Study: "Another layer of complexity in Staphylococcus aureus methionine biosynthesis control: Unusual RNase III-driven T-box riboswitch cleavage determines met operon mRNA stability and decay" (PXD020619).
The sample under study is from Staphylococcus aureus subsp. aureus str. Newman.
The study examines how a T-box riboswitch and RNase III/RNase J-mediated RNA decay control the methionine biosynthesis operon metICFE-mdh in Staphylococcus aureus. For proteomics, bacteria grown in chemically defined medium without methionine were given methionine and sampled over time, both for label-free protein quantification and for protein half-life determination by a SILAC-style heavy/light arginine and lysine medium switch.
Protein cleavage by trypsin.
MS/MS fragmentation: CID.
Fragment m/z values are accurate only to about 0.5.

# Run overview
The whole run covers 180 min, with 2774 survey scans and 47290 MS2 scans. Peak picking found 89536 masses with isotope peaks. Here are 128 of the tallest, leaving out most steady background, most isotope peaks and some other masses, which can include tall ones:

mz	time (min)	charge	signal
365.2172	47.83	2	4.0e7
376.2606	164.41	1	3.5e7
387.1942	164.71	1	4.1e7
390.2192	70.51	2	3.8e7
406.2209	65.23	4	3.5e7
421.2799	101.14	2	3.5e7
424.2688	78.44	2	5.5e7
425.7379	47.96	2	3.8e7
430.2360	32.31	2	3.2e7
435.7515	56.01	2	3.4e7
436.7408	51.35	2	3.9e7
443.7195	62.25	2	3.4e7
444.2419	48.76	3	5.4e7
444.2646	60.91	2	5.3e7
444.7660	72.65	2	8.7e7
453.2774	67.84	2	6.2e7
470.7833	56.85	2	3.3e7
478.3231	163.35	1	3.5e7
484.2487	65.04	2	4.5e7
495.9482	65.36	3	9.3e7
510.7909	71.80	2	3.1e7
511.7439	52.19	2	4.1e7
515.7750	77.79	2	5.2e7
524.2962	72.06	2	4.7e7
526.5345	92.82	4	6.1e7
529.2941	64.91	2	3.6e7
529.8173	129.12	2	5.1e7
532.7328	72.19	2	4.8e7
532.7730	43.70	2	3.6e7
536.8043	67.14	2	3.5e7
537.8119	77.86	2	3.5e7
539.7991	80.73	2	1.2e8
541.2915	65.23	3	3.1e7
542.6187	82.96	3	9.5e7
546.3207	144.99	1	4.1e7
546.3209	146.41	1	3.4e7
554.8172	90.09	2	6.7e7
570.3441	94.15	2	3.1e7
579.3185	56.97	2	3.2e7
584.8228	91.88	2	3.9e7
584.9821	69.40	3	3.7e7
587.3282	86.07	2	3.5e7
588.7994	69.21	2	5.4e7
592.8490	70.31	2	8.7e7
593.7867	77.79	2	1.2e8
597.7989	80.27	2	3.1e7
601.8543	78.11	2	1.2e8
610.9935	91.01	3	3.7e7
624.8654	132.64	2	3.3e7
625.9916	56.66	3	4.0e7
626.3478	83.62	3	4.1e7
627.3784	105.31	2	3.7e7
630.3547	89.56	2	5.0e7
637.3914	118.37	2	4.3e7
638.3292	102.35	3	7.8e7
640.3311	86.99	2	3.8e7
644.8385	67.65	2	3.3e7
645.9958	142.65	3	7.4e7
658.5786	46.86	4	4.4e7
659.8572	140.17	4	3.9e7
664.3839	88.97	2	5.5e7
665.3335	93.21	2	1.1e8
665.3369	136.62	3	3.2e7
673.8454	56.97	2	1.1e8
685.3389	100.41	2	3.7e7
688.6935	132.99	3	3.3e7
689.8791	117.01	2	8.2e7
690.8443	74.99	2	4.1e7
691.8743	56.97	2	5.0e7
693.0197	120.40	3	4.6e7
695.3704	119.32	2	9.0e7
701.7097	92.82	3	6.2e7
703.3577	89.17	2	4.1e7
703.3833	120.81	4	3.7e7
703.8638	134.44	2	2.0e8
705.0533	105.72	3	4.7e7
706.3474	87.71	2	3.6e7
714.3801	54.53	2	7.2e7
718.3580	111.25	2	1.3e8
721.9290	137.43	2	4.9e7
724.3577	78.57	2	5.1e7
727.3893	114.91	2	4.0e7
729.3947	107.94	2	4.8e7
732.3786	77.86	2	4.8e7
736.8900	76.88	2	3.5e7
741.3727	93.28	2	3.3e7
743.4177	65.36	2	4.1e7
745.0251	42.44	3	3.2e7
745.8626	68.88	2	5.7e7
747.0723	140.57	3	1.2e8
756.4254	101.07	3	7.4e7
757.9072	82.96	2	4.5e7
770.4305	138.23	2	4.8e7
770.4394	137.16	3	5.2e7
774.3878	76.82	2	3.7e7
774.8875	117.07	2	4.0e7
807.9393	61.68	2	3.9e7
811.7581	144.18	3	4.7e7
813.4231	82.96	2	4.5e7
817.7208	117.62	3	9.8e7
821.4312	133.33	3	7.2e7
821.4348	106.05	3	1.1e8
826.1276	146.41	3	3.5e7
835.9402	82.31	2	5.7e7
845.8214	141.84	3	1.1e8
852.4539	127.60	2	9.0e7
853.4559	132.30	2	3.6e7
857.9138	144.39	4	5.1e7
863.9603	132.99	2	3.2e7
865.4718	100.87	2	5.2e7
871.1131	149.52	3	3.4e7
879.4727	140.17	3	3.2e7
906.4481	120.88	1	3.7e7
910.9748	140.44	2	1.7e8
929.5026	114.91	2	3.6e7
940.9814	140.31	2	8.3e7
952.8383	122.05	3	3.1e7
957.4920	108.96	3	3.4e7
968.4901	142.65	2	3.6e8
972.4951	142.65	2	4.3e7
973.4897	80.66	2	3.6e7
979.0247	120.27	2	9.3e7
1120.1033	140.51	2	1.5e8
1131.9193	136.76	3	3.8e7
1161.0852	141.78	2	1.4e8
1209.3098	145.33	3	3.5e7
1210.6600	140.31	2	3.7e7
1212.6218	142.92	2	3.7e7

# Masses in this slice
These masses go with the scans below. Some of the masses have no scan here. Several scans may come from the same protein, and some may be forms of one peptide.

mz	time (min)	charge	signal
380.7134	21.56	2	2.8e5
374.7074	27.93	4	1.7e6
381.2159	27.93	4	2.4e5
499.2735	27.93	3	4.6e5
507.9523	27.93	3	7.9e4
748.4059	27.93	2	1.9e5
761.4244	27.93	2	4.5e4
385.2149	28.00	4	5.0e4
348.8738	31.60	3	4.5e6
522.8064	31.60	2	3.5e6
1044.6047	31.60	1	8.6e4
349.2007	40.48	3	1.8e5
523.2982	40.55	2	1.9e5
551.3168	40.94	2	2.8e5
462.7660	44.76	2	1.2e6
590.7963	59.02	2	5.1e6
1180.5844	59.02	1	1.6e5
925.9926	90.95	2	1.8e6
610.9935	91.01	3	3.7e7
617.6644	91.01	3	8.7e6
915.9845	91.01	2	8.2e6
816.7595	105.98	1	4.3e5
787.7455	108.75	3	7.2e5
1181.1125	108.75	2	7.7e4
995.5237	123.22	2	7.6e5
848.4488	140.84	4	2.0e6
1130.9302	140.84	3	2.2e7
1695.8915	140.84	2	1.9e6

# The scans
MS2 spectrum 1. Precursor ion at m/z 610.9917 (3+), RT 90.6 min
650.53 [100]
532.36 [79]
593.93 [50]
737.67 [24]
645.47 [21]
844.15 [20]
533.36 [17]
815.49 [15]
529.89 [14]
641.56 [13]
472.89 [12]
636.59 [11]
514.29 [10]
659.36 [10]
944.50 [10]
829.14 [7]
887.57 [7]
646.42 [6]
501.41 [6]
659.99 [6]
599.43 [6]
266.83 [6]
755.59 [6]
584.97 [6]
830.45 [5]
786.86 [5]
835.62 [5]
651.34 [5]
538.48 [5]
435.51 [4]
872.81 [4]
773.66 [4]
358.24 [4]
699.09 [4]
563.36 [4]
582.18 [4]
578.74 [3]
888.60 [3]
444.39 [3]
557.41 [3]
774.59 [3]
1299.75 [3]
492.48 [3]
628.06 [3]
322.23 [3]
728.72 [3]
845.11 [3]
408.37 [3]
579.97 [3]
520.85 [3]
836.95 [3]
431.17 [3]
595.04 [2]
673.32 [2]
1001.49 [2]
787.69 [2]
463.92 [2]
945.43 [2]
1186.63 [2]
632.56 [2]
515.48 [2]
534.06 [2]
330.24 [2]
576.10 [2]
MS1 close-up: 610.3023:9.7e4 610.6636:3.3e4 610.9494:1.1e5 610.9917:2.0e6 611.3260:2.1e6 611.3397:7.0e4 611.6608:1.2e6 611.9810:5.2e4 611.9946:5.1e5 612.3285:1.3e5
Annotation: y2 +FR 322.23, y4 +PL 532.36, y5 +L 645.47, y7 +GQ 830.45, y8 +G 887.57, y8++ 444.39, y12++ 659.36, y13++ +R 737.67, y16++ +GGV 844.15, b5 358.24, b6 +R 514.29, b9++ +PGF 408.37, b10 +E 944.50, b10++ 472.89, b11 +G 1001.49, b11++ 501.41, b12++ +G 529.89, b13 +Q 1186.63, b13++ 593.93, b14++ +L 650.53, b15++ +P 699.09, b17++ +LF 829.14, b14-H2O++ 641.56, a5 330.24, b9 or y15++ 815.49, b6 isotope 515.48, y4 isotope 533.36, y5 isotope 646.42, y8 isotope 888.60, b10 isotope 945.43
Putative peptide: SGGGVRPGFEGGQLPLFR - 99%

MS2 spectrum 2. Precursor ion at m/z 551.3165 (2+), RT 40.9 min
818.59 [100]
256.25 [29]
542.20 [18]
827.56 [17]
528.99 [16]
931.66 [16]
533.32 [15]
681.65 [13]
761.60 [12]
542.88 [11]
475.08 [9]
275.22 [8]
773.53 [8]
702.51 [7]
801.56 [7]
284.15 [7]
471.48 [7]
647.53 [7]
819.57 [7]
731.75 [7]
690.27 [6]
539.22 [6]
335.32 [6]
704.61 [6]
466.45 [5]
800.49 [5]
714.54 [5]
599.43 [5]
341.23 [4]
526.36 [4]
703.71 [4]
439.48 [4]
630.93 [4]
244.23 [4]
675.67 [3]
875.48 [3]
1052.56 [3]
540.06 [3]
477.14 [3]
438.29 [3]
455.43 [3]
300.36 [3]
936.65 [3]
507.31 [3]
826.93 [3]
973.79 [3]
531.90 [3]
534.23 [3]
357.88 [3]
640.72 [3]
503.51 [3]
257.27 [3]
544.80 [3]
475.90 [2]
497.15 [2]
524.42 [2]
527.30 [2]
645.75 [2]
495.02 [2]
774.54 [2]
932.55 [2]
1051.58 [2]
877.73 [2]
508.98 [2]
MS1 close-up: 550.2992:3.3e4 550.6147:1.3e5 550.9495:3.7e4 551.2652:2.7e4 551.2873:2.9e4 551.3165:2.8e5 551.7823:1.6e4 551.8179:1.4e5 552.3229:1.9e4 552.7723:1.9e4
Annotation: y2 +KK 275.22, y4 +LD 503.51, y6 +GS 647.53, y7 +N 761.60, y8 +G 818.59, y9 +L 931.66, b4 455.43, b6 +GS 599.43, b8 +LD 827.56, y8-H2O 800.49, y8-NH3 801.56, b4-NH3 438.29, a2 256.25, parent-H2O++ 542.20, y8 isotope 819.57, y9 isotope 932.55
Putative peptide: [+57.0215]-ILGNGSLDKK - 80% or none of these - 20%

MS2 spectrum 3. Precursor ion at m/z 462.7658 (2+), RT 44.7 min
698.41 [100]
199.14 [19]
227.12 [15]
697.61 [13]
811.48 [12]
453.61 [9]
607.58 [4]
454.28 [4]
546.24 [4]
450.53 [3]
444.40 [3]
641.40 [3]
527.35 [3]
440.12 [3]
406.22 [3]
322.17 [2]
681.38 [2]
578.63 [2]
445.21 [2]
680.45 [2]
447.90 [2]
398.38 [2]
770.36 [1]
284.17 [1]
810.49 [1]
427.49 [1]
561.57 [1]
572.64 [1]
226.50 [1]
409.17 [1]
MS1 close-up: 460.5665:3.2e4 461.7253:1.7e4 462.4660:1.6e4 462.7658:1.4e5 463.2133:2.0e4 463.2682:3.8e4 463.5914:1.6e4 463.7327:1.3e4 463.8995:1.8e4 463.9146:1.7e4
Annotation: y5 527.35, y6 +N 641.40, y7 +G 698.41, y8 +L 811.48, y8++ 406.22, b2 +IL 227.12, y7-NH3 681.38, a2 199.14, parent-H2O++ 453.61
Putative peptide: ILGNGSLDK[+8.0142] - 99%

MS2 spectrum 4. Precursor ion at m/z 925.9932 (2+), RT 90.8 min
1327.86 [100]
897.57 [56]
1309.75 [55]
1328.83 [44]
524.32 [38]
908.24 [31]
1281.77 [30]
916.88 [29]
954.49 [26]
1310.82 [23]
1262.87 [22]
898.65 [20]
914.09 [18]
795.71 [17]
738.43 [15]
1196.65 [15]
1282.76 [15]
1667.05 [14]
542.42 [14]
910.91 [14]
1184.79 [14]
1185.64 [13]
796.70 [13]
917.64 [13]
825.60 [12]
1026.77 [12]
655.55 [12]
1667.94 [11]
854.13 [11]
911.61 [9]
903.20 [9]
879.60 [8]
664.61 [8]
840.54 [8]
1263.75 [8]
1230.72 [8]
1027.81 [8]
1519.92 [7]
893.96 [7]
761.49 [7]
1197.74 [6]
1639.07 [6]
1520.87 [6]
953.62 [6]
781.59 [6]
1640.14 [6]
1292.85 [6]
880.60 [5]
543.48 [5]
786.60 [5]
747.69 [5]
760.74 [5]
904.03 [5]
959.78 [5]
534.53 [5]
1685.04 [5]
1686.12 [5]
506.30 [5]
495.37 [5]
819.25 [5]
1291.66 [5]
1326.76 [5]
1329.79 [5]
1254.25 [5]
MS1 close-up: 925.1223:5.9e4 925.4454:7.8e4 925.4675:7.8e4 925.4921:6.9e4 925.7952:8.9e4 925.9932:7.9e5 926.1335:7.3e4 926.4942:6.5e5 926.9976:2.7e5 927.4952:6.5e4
Annotation: y4 542.42, y5 +L 655.55, y7 +GQ 840.54, y8 +G 897.57, y9 +E 1026.77, y11 +GF 1230.72, y12 +P 1327.86, y12++ 664.61, y13++ +R[+10.0083] 747.69, y16++ +GGV 854.13, b6 524.32, b10 954.49, b13 +GGQ 1196.65, b14 +L 1309.75, b16 +PL 1519.92, b17 +F 1667.05, y8-H2O 879.60, b6-H2O 506.30, b14-H2O 1291.66, b14-NH3 1292.85, a14 1281.77, y15++ or b9 825.60, parent-H2O++ 916.88, y4 isotope 543.48, y8 isotope 898.65, y9 isotope 1027.81, b13 isotope 1197.74, b14 isotope 1310.82, y12 isotope 1328.83, b16 isotope 1520.87, b17 isotope 1667.94
Putative peptide: SGGGVR[+10.0083]PGFEGGQLPLFR[+10.0083] - 99%

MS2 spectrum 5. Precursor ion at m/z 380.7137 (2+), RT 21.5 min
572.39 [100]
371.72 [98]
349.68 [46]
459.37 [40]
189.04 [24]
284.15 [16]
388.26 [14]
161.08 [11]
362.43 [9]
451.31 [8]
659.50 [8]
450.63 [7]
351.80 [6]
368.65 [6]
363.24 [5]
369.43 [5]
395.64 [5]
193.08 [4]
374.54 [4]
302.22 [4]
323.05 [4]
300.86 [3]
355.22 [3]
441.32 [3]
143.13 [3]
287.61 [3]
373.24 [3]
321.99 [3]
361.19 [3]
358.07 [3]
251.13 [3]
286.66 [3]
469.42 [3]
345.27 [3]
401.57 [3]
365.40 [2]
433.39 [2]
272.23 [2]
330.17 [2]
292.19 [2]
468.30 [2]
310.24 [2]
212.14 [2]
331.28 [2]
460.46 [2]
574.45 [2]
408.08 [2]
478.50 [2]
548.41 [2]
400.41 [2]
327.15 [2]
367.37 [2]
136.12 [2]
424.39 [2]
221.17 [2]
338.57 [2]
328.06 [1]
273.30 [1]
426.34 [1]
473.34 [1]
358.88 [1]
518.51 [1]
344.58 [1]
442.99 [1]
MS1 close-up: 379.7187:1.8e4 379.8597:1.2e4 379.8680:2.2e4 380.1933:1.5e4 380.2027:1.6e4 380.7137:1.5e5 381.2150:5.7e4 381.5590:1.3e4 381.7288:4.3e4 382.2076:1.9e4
Annotation: y2 +HK[+8.0142] 292.19, y5 +GR[+10.0083]G 572.39, y6 +S 659.50, b2 +TS 189.04, b5 +GR[+10.0083]G 469.42, b5-H2O 451.31, a2 161.08, parent-H2O++ 371.72
Putative peptide: TSGR[+10.0083]GHK[+8.0142] - 35% or TSLAPGSK - 25% or none of these - 40%
Another sequence also explains some of the peaks.

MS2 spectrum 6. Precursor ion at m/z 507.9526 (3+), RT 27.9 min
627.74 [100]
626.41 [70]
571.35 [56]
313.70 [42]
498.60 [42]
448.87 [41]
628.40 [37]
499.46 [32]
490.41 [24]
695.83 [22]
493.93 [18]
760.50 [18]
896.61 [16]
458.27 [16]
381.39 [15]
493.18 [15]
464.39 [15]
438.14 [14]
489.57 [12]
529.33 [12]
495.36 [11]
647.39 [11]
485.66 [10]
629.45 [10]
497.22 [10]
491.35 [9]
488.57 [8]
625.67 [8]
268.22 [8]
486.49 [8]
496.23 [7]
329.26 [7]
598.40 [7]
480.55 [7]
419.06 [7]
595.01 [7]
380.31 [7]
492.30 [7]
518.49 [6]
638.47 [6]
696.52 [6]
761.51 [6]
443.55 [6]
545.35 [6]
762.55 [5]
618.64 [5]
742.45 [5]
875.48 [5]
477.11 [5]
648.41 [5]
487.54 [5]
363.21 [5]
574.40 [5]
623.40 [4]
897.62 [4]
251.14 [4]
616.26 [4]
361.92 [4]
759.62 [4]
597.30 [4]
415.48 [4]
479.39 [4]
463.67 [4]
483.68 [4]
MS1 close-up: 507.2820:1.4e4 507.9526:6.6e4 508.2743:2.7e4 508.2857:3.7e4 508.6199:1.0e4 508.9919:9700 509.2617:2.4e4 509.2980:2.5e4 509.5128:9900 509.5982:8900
Annotation: y3 +GSR[+10.0083] 329.26, y4 +E 458.27, y5 +A 529.33, y6 +P 626.41, y6++ 313.70, y8 +LK[+8.0142] 875.48, y8++ 438.14, y10++ +HE 571.35, y11++ +L 627.74, y12++ +K[+8.0142] 695.83, y12+++ 464.39, b2 +MK[+8.0142] 268.22, b4 +LH 518.49, b5 +E 647.39, b6 +L 760.50, b7 +K[+8.0142] 896.61, b7++ 448.87, b8++ +P 497.22, y9-H2O++ 493.93, b6-H2O 742.45, b8-H2O++ 488.57, a4 490.41, b5 isotope 648.41, b6 isotope 761.51, b7 isotope 897.62
Putative peptide: MK[+8.0142]LHELK[+8.0142]PAEGSR[+10.0083] - 99%

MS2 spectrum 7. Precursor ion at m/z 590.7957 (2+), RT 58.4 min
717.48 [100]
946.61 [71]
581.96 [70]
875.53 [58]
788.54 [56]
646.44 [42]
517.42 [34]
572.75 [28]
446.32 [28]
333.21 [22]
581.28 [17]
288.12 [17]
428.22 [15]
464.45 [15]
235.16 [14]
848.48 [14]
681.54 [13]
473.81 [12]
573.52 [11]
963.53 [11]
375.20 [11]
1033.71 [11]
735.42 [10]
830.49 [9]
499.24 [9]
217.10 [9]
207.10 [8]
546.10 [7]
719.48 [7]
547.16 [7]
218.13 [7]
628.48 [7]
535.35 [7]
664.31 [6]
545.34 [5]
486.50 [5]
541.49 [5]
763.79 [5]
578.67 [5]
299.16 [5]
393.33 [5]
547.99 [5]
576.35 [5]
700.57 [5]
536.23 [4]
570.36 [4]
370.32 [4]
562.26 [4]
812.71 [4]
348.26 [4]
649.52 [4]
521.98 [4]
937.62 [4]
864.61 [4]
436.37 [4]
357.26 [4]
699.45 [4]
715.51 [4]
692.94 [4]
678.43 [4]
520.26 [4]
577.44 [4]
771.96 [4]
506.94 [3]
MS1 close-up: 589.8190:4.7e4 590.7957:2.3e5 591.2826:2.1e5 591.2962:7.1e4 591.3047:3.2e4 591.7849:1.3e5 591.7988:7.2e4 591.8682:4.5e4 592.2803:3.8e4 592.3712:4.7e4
Annotation: y3 +DAK 333.21, y5 +AI 517.42, y6 +E 646.44, y7 +A 717.48, y8 +A 788.54, y9 +S 875.53, y10 +A 946.61, y10++ 473.81, y11 +S 1033.71, b2 +FS 235.16, b4 +AS 393.33, b5 +A 464.45, b6 +A 535.35, b7 +E 664.31, b8 +A 735.42, b9 +I 848.48, b10 +D 963.53, y6-H2O 628.48, y7-H2O 699.45, b2-H2O 217.10, b3-H2O 288.12, b4-H2O 375.20, b9-H2O 830.49, a2 207.10, a5 436.37, y4 or b5-H2O 446.32, parent-H2O++ 581.96
Putative peptide: FSASAAEAIDAK - 99%

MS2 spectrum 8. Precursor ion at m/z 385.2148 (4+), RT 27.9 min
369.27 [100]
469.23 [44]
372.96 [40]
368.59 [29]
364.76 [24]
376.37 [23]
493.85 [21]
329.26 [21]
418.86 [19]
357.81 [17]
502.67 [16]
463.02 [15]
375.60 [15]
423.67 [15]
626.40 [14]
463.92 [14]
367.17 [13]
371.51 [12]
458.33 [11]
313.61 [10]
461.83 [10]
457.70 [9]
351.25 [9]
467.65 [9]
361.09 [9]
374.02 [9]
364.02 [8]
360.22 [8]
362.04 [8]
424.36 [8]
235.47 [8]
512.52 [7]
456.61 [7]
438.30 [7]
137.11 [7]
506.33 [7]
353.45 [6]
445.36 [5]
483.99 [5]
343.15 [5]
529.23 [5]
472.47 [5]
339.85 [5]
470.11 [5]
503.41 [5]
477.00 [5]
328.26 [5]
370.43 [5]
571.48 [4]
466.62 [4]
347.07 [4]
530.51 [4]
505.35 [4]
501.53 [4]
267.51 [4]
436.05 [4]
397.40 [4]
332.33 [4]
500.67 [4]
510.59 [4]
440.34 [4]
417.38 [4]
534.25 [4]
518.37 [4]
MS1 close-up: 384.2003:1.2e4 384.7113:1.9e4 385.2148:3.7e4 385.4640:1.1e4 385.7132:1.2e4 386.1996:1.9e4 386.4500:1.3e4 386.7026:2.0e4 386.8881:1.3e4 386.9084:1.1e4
Against scan 6, the neutral mass is about 15.99 Da heavier. Shared peaks include that scan's y3, y4, y5, y6 and y6++. Shifted by that mass: scan 6's b4 to 534.25.
Annotation: y3 +GSR[+10.0083] 329.26, y4 +E 458.33, y5 +A 529.23, y6 +P 626.40, y6++ 313.61, b3 +M[+15.9949]K[+8.0142]L 397.40, b4 +H 534.25, y7-H2O++ 372.96, a3 369.27
Putative peptide: M[+15.9949]K[+8.0142]LHELK[+8.0142]PAEGSR[+10.0083] - 98%

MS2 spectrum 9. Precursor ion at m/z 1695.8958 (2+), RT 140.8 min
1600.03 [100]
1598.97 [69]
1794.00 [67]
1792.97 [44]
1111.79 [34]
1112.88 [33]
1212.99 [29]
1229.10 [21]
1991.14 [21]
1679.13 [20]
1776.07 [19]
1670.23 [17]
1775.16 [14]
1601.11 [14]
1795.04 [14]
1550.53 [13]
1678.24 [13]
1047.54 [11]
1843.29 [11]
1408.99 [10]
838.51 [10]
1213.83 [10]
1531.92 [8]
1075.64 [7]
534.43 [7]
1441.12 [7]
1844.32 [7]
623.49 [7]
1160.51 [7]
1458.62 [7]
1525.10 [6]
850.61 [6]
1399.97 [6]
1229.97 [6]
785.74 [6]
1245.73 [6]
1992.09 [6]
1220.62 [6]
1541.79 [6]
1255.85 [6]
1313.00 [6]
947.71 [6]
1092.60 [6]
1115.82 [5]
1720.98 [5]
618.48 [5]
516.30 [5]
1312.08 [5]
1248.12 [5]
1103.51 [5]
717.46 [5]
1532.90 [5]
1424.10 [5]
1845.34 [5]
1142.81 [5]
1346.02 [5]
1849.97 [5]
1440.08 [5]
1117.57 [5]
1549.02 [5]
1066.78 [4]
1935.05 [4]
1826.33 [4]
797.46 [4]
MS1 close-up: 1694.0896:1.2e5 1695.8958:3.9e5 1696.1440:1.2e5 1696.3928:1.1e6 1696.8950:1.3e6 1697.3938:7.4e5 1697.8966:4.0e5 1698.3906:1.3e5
Annotation: y6 618.48, y7 +V 717.46, y11 1111.79, y12 +T 1212.99, y13 +V 1312.08, y14 +E 1441.12, y16 +GT 1598.97, y18 +ED 1843.29, b13 1549.02, b14 +E 1678.24, b15 +D 1792.97, b16 +G 1849.97, y14-NH3 1424.10, y15-NH3 1525.10, b7-H2O 785.74, b10-NH3 1142.81, b11-H2O 1255.85, b13-NH3 1531.92, b15-H2O 1775.16, b15-NH3 1776.07, a11 1245.73, y12 isotope 1213.83, b13-NH3 isotope 1532.90, y18 isotope 1844.32
Putative peptide: EYAIVNLDQLNKFEDGTEVTPALLVESGVVK - 90%

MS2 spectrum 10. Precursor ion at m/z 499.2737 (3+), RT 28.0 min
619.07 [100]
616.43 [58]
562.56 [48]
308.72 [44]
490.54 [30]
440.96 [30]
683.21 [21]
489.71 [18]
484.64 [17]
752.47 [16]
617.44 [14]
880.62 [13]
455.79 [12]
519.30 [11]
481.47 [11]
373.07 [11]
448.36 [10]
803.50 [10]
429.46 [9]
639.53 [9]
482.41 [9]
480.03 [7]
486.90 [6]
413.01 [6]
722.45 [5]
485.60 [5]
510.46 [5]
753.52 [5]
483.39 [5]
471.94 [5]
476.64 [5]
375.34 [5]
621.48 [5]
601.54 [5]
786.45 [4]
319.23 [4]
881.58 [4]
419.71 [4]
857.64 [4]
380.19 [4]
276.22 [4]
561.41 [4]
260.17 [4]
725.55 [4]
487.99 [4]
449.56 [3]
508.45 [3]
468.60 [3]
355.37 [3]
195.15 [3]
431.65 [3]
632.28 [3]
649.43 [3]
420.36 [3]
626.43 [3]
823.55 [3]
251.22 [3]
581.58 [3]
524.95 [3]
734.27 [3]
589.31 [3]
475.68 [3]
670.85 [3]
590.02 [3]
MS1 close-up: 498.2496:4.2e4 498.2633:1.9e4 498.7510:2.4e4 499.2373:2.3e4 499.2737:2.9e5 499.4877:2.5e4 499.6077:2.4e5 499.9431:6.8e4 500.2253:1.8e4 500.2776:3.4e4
Annotation: y3 +GSR 319.23, y4 +E 448.36, y5 +A 519.30, y6 +P 616.43, y6++ 308.72, y7++ +K 373.07, y8 +L 857.64, y8++ 429.46, y10++ +HE 562.56, y11++ +L 619.07, y12++ +K 683.21, y12+++ 455.79, b4 510.46, b5 +E 639.53, b6 +L 752.47, b7 +K 880.62, b7++ 440.96, b8++ +P 489.71, b9++ +A 524.95, y6 isotope 617.44, b6 isotope 753.52, b7 isotope 881.58
Putative peptide: MKLHELKPAEGSR - 99%

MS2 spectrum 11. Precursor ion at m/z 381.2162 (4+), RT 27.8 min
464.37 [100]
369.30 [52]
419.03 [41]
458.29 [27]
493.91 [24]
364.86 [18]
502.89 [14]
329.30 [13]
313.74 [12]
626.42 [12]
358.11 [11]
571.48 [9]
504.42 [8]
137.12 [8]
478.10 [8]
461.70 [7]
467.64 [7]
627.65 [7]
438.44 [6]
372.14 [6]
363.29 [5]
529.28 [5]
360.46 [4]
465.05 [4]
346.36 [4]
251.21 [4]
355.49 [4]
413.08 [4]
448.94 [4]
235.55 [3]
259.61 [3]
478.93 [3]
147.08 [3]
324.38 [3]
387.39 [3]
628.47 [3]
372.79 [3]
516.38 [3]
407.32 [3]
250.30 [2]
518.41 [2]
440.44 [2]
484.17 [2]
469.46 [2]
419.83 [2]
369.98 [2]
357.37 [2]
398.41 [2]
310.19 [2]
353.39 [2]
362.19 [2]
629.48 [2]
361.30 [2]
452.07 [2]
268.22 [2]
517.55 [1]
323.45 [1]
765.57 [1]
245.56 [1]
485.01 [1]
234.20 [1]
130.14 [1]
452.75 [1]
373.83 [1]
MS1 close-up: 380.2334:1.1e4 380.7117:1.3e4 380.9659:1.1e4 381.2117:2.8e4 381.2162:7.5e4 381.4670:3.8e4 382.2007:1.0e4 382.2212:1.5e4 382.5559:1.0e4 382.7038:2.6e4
The same neutral mass as scan 6, in a different charge state and at about the same time. Shared peaks include scan 6's y3, y4, y5, y6, y6++, y8++, y10++ and y12+++.
Annotation: y3 +GSR[+10.0083] 329.30, y4 +E 458.29, y5 +A 529.28, y6 +P 626.42, y6++ 313.74, y8++ +LK[+8.0142] 438.44, y9++ +E 502.89, y10++ +H 571.48, y11+++ +L 419.03, y12+++ +K[+8.0142] 464.37, b4 518.41, b7++ +ELK[+8.0142] 448.94, y9-H2O++ 493.91, b2-H2O 250.30, b3-H2O 363.29
Putative peptide: MK[+8.0142]LHELK[+8.0142]PAEGSR[+10.0083] - 99%

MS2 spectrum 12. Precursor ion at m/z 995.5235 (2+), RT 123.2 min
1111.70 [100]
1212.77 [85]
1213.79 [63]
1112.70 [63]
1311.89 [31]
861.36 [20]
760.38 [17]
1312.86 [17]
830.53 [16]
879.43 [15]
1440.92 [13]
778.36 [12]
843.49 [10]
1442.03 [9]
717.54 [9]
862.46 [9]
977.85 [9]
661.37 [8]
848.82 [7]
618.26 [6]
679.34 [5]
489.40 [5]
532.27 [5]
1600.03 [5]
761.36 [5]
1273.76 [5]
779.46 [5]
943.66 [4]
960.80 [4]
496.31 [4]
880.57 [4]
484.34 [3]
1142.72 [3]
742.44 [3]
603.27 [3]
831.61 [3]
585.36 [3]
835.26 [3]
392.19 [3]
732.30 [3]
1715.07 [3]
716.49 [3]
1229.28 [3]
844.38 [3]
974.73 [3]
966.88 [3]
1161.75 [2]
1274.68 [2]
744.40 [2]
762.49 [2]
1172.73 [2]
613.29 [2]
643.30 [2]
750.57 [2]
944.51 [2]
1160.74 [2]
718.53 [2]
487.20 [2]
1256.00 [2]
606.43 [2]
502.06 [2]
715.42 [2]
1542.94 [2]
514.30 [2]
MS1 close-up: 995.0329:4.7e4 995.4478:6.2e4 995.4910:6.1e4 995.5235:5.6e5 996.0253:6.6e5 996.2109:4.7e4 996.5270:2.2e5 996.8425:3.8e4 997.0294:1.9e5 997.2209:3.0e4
Relative to scan 9, this peptide measures about 1400.74 Da lighter. Recurring here: that scan's y6, y7, y11, y12, y13 and y14. Shifted by that mass: that scan's b15 to 392.19 (b3 here).
Annotation: y5 489.40, y6 +E 618.26, y7 +V 717.54, y8 +L 830.53, y9 +L 943.66, y11 +PA 1111.70, y12 +T 1212.77, y13 +V 1311.89, y14 +E 1440.92, b3 +FED 392.19, b6 +GTE 679.34, b7 +V 778.36, b8 +T 879.43, b11 +PAL 1160.74, b12 +L 1273.76, b5-H2O 532.27, b6-H2O 661.37, b7-H2O 760.38, b8-H2O 861.36, b11-H2O 1142.72, y7 isotope 718.53, b7 isotope 779.46, y8 isotope 831.61, b8-H2O isotope 862.46, b8 isotope 880.57, y9 isotope 944.51, y11 isotope 1112.70, y12 isotope 1213.79, b12 isotope 1274.68, y13 isotope 1312.86, y14 isotope 1442.03
Putative peptide: FEDGTEVTPALLVESGVVK - 99%

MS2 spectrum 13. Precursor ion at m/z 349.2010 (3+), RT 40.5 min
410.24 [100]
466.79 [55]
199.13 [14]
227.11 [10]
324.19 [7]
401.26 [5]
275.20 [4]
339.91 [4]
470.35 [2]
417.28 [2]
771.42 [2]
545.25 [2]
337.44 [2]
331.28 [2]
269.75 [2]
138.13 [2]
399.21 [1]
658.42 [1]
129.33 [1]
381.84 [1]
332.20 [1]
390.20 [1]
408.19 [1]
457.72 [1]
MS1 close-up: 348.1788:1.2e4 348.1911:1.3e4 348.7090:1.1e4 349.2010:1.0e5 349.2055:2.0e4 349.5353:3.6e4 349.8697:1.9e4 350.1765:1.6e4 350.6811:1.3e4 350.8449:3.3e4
Annotation: y2 +KK 275.20, y3 +D 390.20, y6++ +GSL 324.19, y8++ +GN[+0.9840] 410.24, y9++ +L 466.79, b2 +IL 227.11, b4 +GN[+0.9840] 399.21, b8 771.42, y8-H2O++ 401.26, a2 199.13
Putative peptide: ILGN[+0.9840]GSLDKK - 98%

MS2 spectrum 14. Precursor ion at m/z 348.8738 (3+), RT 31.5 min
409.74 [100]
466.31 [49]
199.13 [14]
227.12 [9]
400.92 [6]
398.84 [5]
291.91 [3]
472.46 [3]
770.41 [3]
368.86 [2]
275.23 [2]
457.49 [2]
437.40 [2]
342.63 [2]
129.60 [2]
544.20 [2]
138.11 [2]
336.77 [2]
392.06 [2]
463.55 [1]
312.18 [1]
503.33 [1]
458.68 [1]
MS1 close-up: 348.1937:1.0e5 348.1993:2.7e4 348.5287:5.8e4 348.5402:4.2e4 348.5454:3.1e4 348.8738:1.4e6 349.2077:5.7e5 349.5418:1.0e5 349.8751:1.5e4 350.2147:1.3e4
Relative to scan 13, this peptide measures about 0.98 Da lighter. Recurring here: scan 13's b2, y2 and y9++.
Annotation: y2 +KK 275.23, y8++ 409.74, y9++ +L 466.31, b2 +IL 227.12, b8 770.41, y8-H2O++ 400.92, y9-H2O++ 457.49, a2 199.13
Putative peptide: ILGNGSLDKK - 90%

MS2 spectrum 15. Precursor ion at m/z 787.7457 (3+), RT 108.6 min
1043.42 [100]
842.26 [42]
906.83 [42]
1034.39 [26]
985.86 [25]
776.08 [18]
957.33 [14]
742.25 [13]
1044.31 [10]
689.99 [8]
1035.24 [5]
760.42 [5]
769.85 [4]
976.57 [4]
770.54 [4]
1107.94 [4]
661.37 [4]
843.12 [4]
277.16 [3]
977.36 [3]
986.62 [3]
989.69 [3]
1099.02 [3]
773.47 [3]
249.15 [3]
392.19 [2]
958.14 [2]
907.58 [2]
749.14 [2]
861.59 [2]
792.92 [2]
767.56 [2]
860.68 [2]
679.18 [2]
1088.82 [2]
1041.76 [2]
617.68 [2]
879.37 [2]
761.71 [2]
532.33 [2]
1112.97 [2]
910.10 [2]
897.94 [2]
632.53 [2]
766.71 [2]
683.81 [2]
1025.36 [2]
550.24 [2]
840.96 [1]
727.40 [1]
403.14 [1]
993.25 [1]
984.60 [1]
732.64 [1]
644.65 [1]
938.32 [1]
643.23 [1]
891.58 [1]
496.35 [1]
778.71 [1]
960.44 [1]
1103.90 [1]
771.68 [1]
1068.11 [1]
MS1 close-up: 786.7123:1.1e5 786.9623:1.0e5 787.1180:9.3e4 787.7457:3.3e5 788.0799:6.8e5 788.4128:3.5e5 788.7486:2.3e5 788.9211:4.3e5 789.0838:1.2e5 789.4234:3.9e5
Compared with scan 12, the neutral mass is about 371.18 Da heavier. Shared peaks include scan 12's b3 and b6. Shifted by that mass: that scan's y5 to 860.68 (y8 here), y6 to 989.69 (y9 here).
Annotation: y7 773.47, y8 +S 860.68, y9 +E 989.69, y14++ 742.25, y16++ +VT 842.26, y17++ +E 906.83, y18++ +T 957.33, y19++ +G 985.86, y20++ +D 1043.42, b2 +FE 277.16, b3 +D 392.19, b6 +GTE 679.18, b9 +VTP 976.57, y20-H2O+++ 689.99, b6-H2O 661.37, b7-H2O 760.42, a2 249.15, y20-H2O++ or b20-H2O++ 1034.39
Putative peptide: FEDGTEVTPALLVESGVVKNEK - 99%

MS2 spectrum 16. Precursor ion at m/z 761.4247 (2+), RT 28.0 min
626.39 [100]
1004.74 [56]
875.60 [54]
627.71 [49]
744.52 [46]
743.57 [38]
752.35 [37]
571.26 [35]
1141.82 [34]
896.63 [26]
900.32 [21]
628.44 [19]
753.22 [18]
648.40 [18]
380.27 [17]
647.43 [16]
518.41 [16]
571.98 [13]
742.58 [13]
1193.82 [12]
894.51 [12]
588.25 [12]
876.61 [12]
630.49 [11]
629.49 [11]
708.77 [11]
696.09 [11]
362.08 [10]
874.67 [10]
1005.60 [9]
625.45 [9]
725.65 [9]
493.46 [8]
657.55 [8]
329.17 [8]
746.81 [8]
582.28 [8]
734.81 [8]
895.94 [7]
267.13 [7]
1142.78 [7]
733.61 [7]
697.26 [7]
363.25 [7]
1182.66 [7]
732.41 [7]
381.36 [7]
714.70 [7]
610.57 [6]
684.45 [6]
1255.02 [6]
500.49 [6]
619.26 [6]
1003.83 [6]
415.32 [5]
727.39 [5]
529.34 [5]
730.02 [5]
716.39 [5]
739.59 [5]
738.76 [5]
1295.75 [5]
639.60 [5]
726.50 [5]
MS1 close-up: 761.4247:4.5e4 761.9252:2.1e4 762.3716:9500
Same neutral mass as scan 11, at another charge and at about the same time. Recurring here: that scan's b4, y3, y5, y6 and y10++.
Annotation: y3 +GSR[+10.0083] 329.17, y5 +AE 529.34, y6 +P 626.39, y8 +LK[+8.0142] 875.60, y9 +E 1004.74, y10 +H 1141.82, y10++ 571.26, y11++ +L 627.71, y12++ +K[+8.0142] 696.09, b3 +MK[+8.0142]L 381.36, b4 +H 518.41, b5 +E 647.43, b7 +LK[+8.0142] 896.63, b10 +PAE 1193.82, b4-H2O 500.49, b5-NH3 630.49, b6-H2O 742.58, parent-H2O++ 752.35, y8 isotope 876.61, y9 isotope 1005.60, y10 isotope 1142.78
Putative peptide: MK[+8.0142]LHELK[+8.0142]PAEGSR[+10.0083] - 99%

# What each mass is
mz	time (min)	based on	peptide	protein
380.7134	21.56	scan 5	TSGR[+10.0083]GHK[+8.0142] (only a guess)	rplO, if the peptide is right
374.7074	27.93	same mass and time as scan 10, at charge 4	MKLHELKPAEGSR	rplO
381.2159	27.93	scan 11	MK[+8.0142]LHELK[+8.0142]PAEGSR[+10.0083]	rplO
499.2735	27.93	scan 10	MKLHELKPAEGSR	rplO
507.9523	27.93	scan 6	MK[+8.0142]LHELK[+8.0142]PAEGSR[+10.0083]	rplO
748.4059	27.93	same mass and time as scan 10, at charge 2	MKLHELKPAEGSR	rplO
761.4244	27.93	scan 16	MK[+8.0142]LHELK[+8.0142]PAEGSR[+10.0083]	rplO
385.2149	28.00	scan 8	M[+15.9949]K[+8.0142]LHELK[+8.0142]PAEGSR[+10.0083]	rplO
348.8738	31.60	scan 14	ILGNGSLDKK	rplO
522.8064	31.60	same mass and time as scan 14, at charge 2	ILGNGSLDKK	rplO
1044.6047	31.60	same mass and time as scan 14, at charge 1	ILGNGSLDKK	rplO
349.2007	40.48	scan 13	ILGN[+0.9840]GSLDKK	rplO
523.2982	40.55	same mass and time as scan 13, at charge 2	ILGN[+0.9840]GSLDKK	rplO
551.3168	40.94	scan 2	[+57.0215]-ILGNGSLDKK (uncertain)	rplO, if the peptide is right
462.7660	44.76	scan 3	ILGNGSLDK[+8.0142]	rplO
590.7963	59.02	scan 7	FSASAAEAIDAK	rplO
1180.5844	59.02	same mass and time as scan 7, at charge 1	FSASAAEAIDAK	rplO
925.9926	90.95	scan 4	SGGGVR[+10.0083]PGFEGGQLPLFR[+10.0083]	rplO
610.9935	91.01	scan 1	SGGGVRPGFEGGQLPLFR	rplO
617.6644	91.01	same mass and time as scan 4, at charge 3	SGGGVR[+10.0083]PGFEGGQLPLFR[+10.0083]	rplO
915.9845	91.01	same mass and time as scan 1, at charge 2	SGGGVRPGFEGGQLPLFR	rplO
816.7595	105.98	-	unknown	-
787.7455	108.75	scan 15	FEDGTEVTPALLVESGVVKNEK	rplO
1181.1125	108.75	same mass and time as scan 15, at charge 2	FEDGTEVTPALLVESGVVKNEK	rplO
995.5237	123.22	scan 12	FEDGTEVTPALLVESGVVK	rplO
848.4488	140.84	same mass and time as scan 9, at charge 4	EYAIVNLDQLNKFEDGTEVTPALLVESGVVK	rplO
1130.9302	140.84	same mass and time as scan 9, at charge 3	EYAIVNLDQLNKFEDGTEVTPALLVESGVVK	rplO
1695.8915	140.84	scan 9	EYAIVNLDQLNKFEDGTEVTPALLVESGVVK	rplO

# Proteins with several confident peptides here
- Scans 1, 3, 4, 6, 7, 8, 9, 10, 11, 12, 13, 14, 15 and 16: 8 peptides of Large ribosomal subunit protein uL15 (rplO, A6QJ73). These scans cover residues 1-13, 42-59, 73-106, 111-120 and 128-139 of its 146 residues. Scans 2 and 5 may belong here too.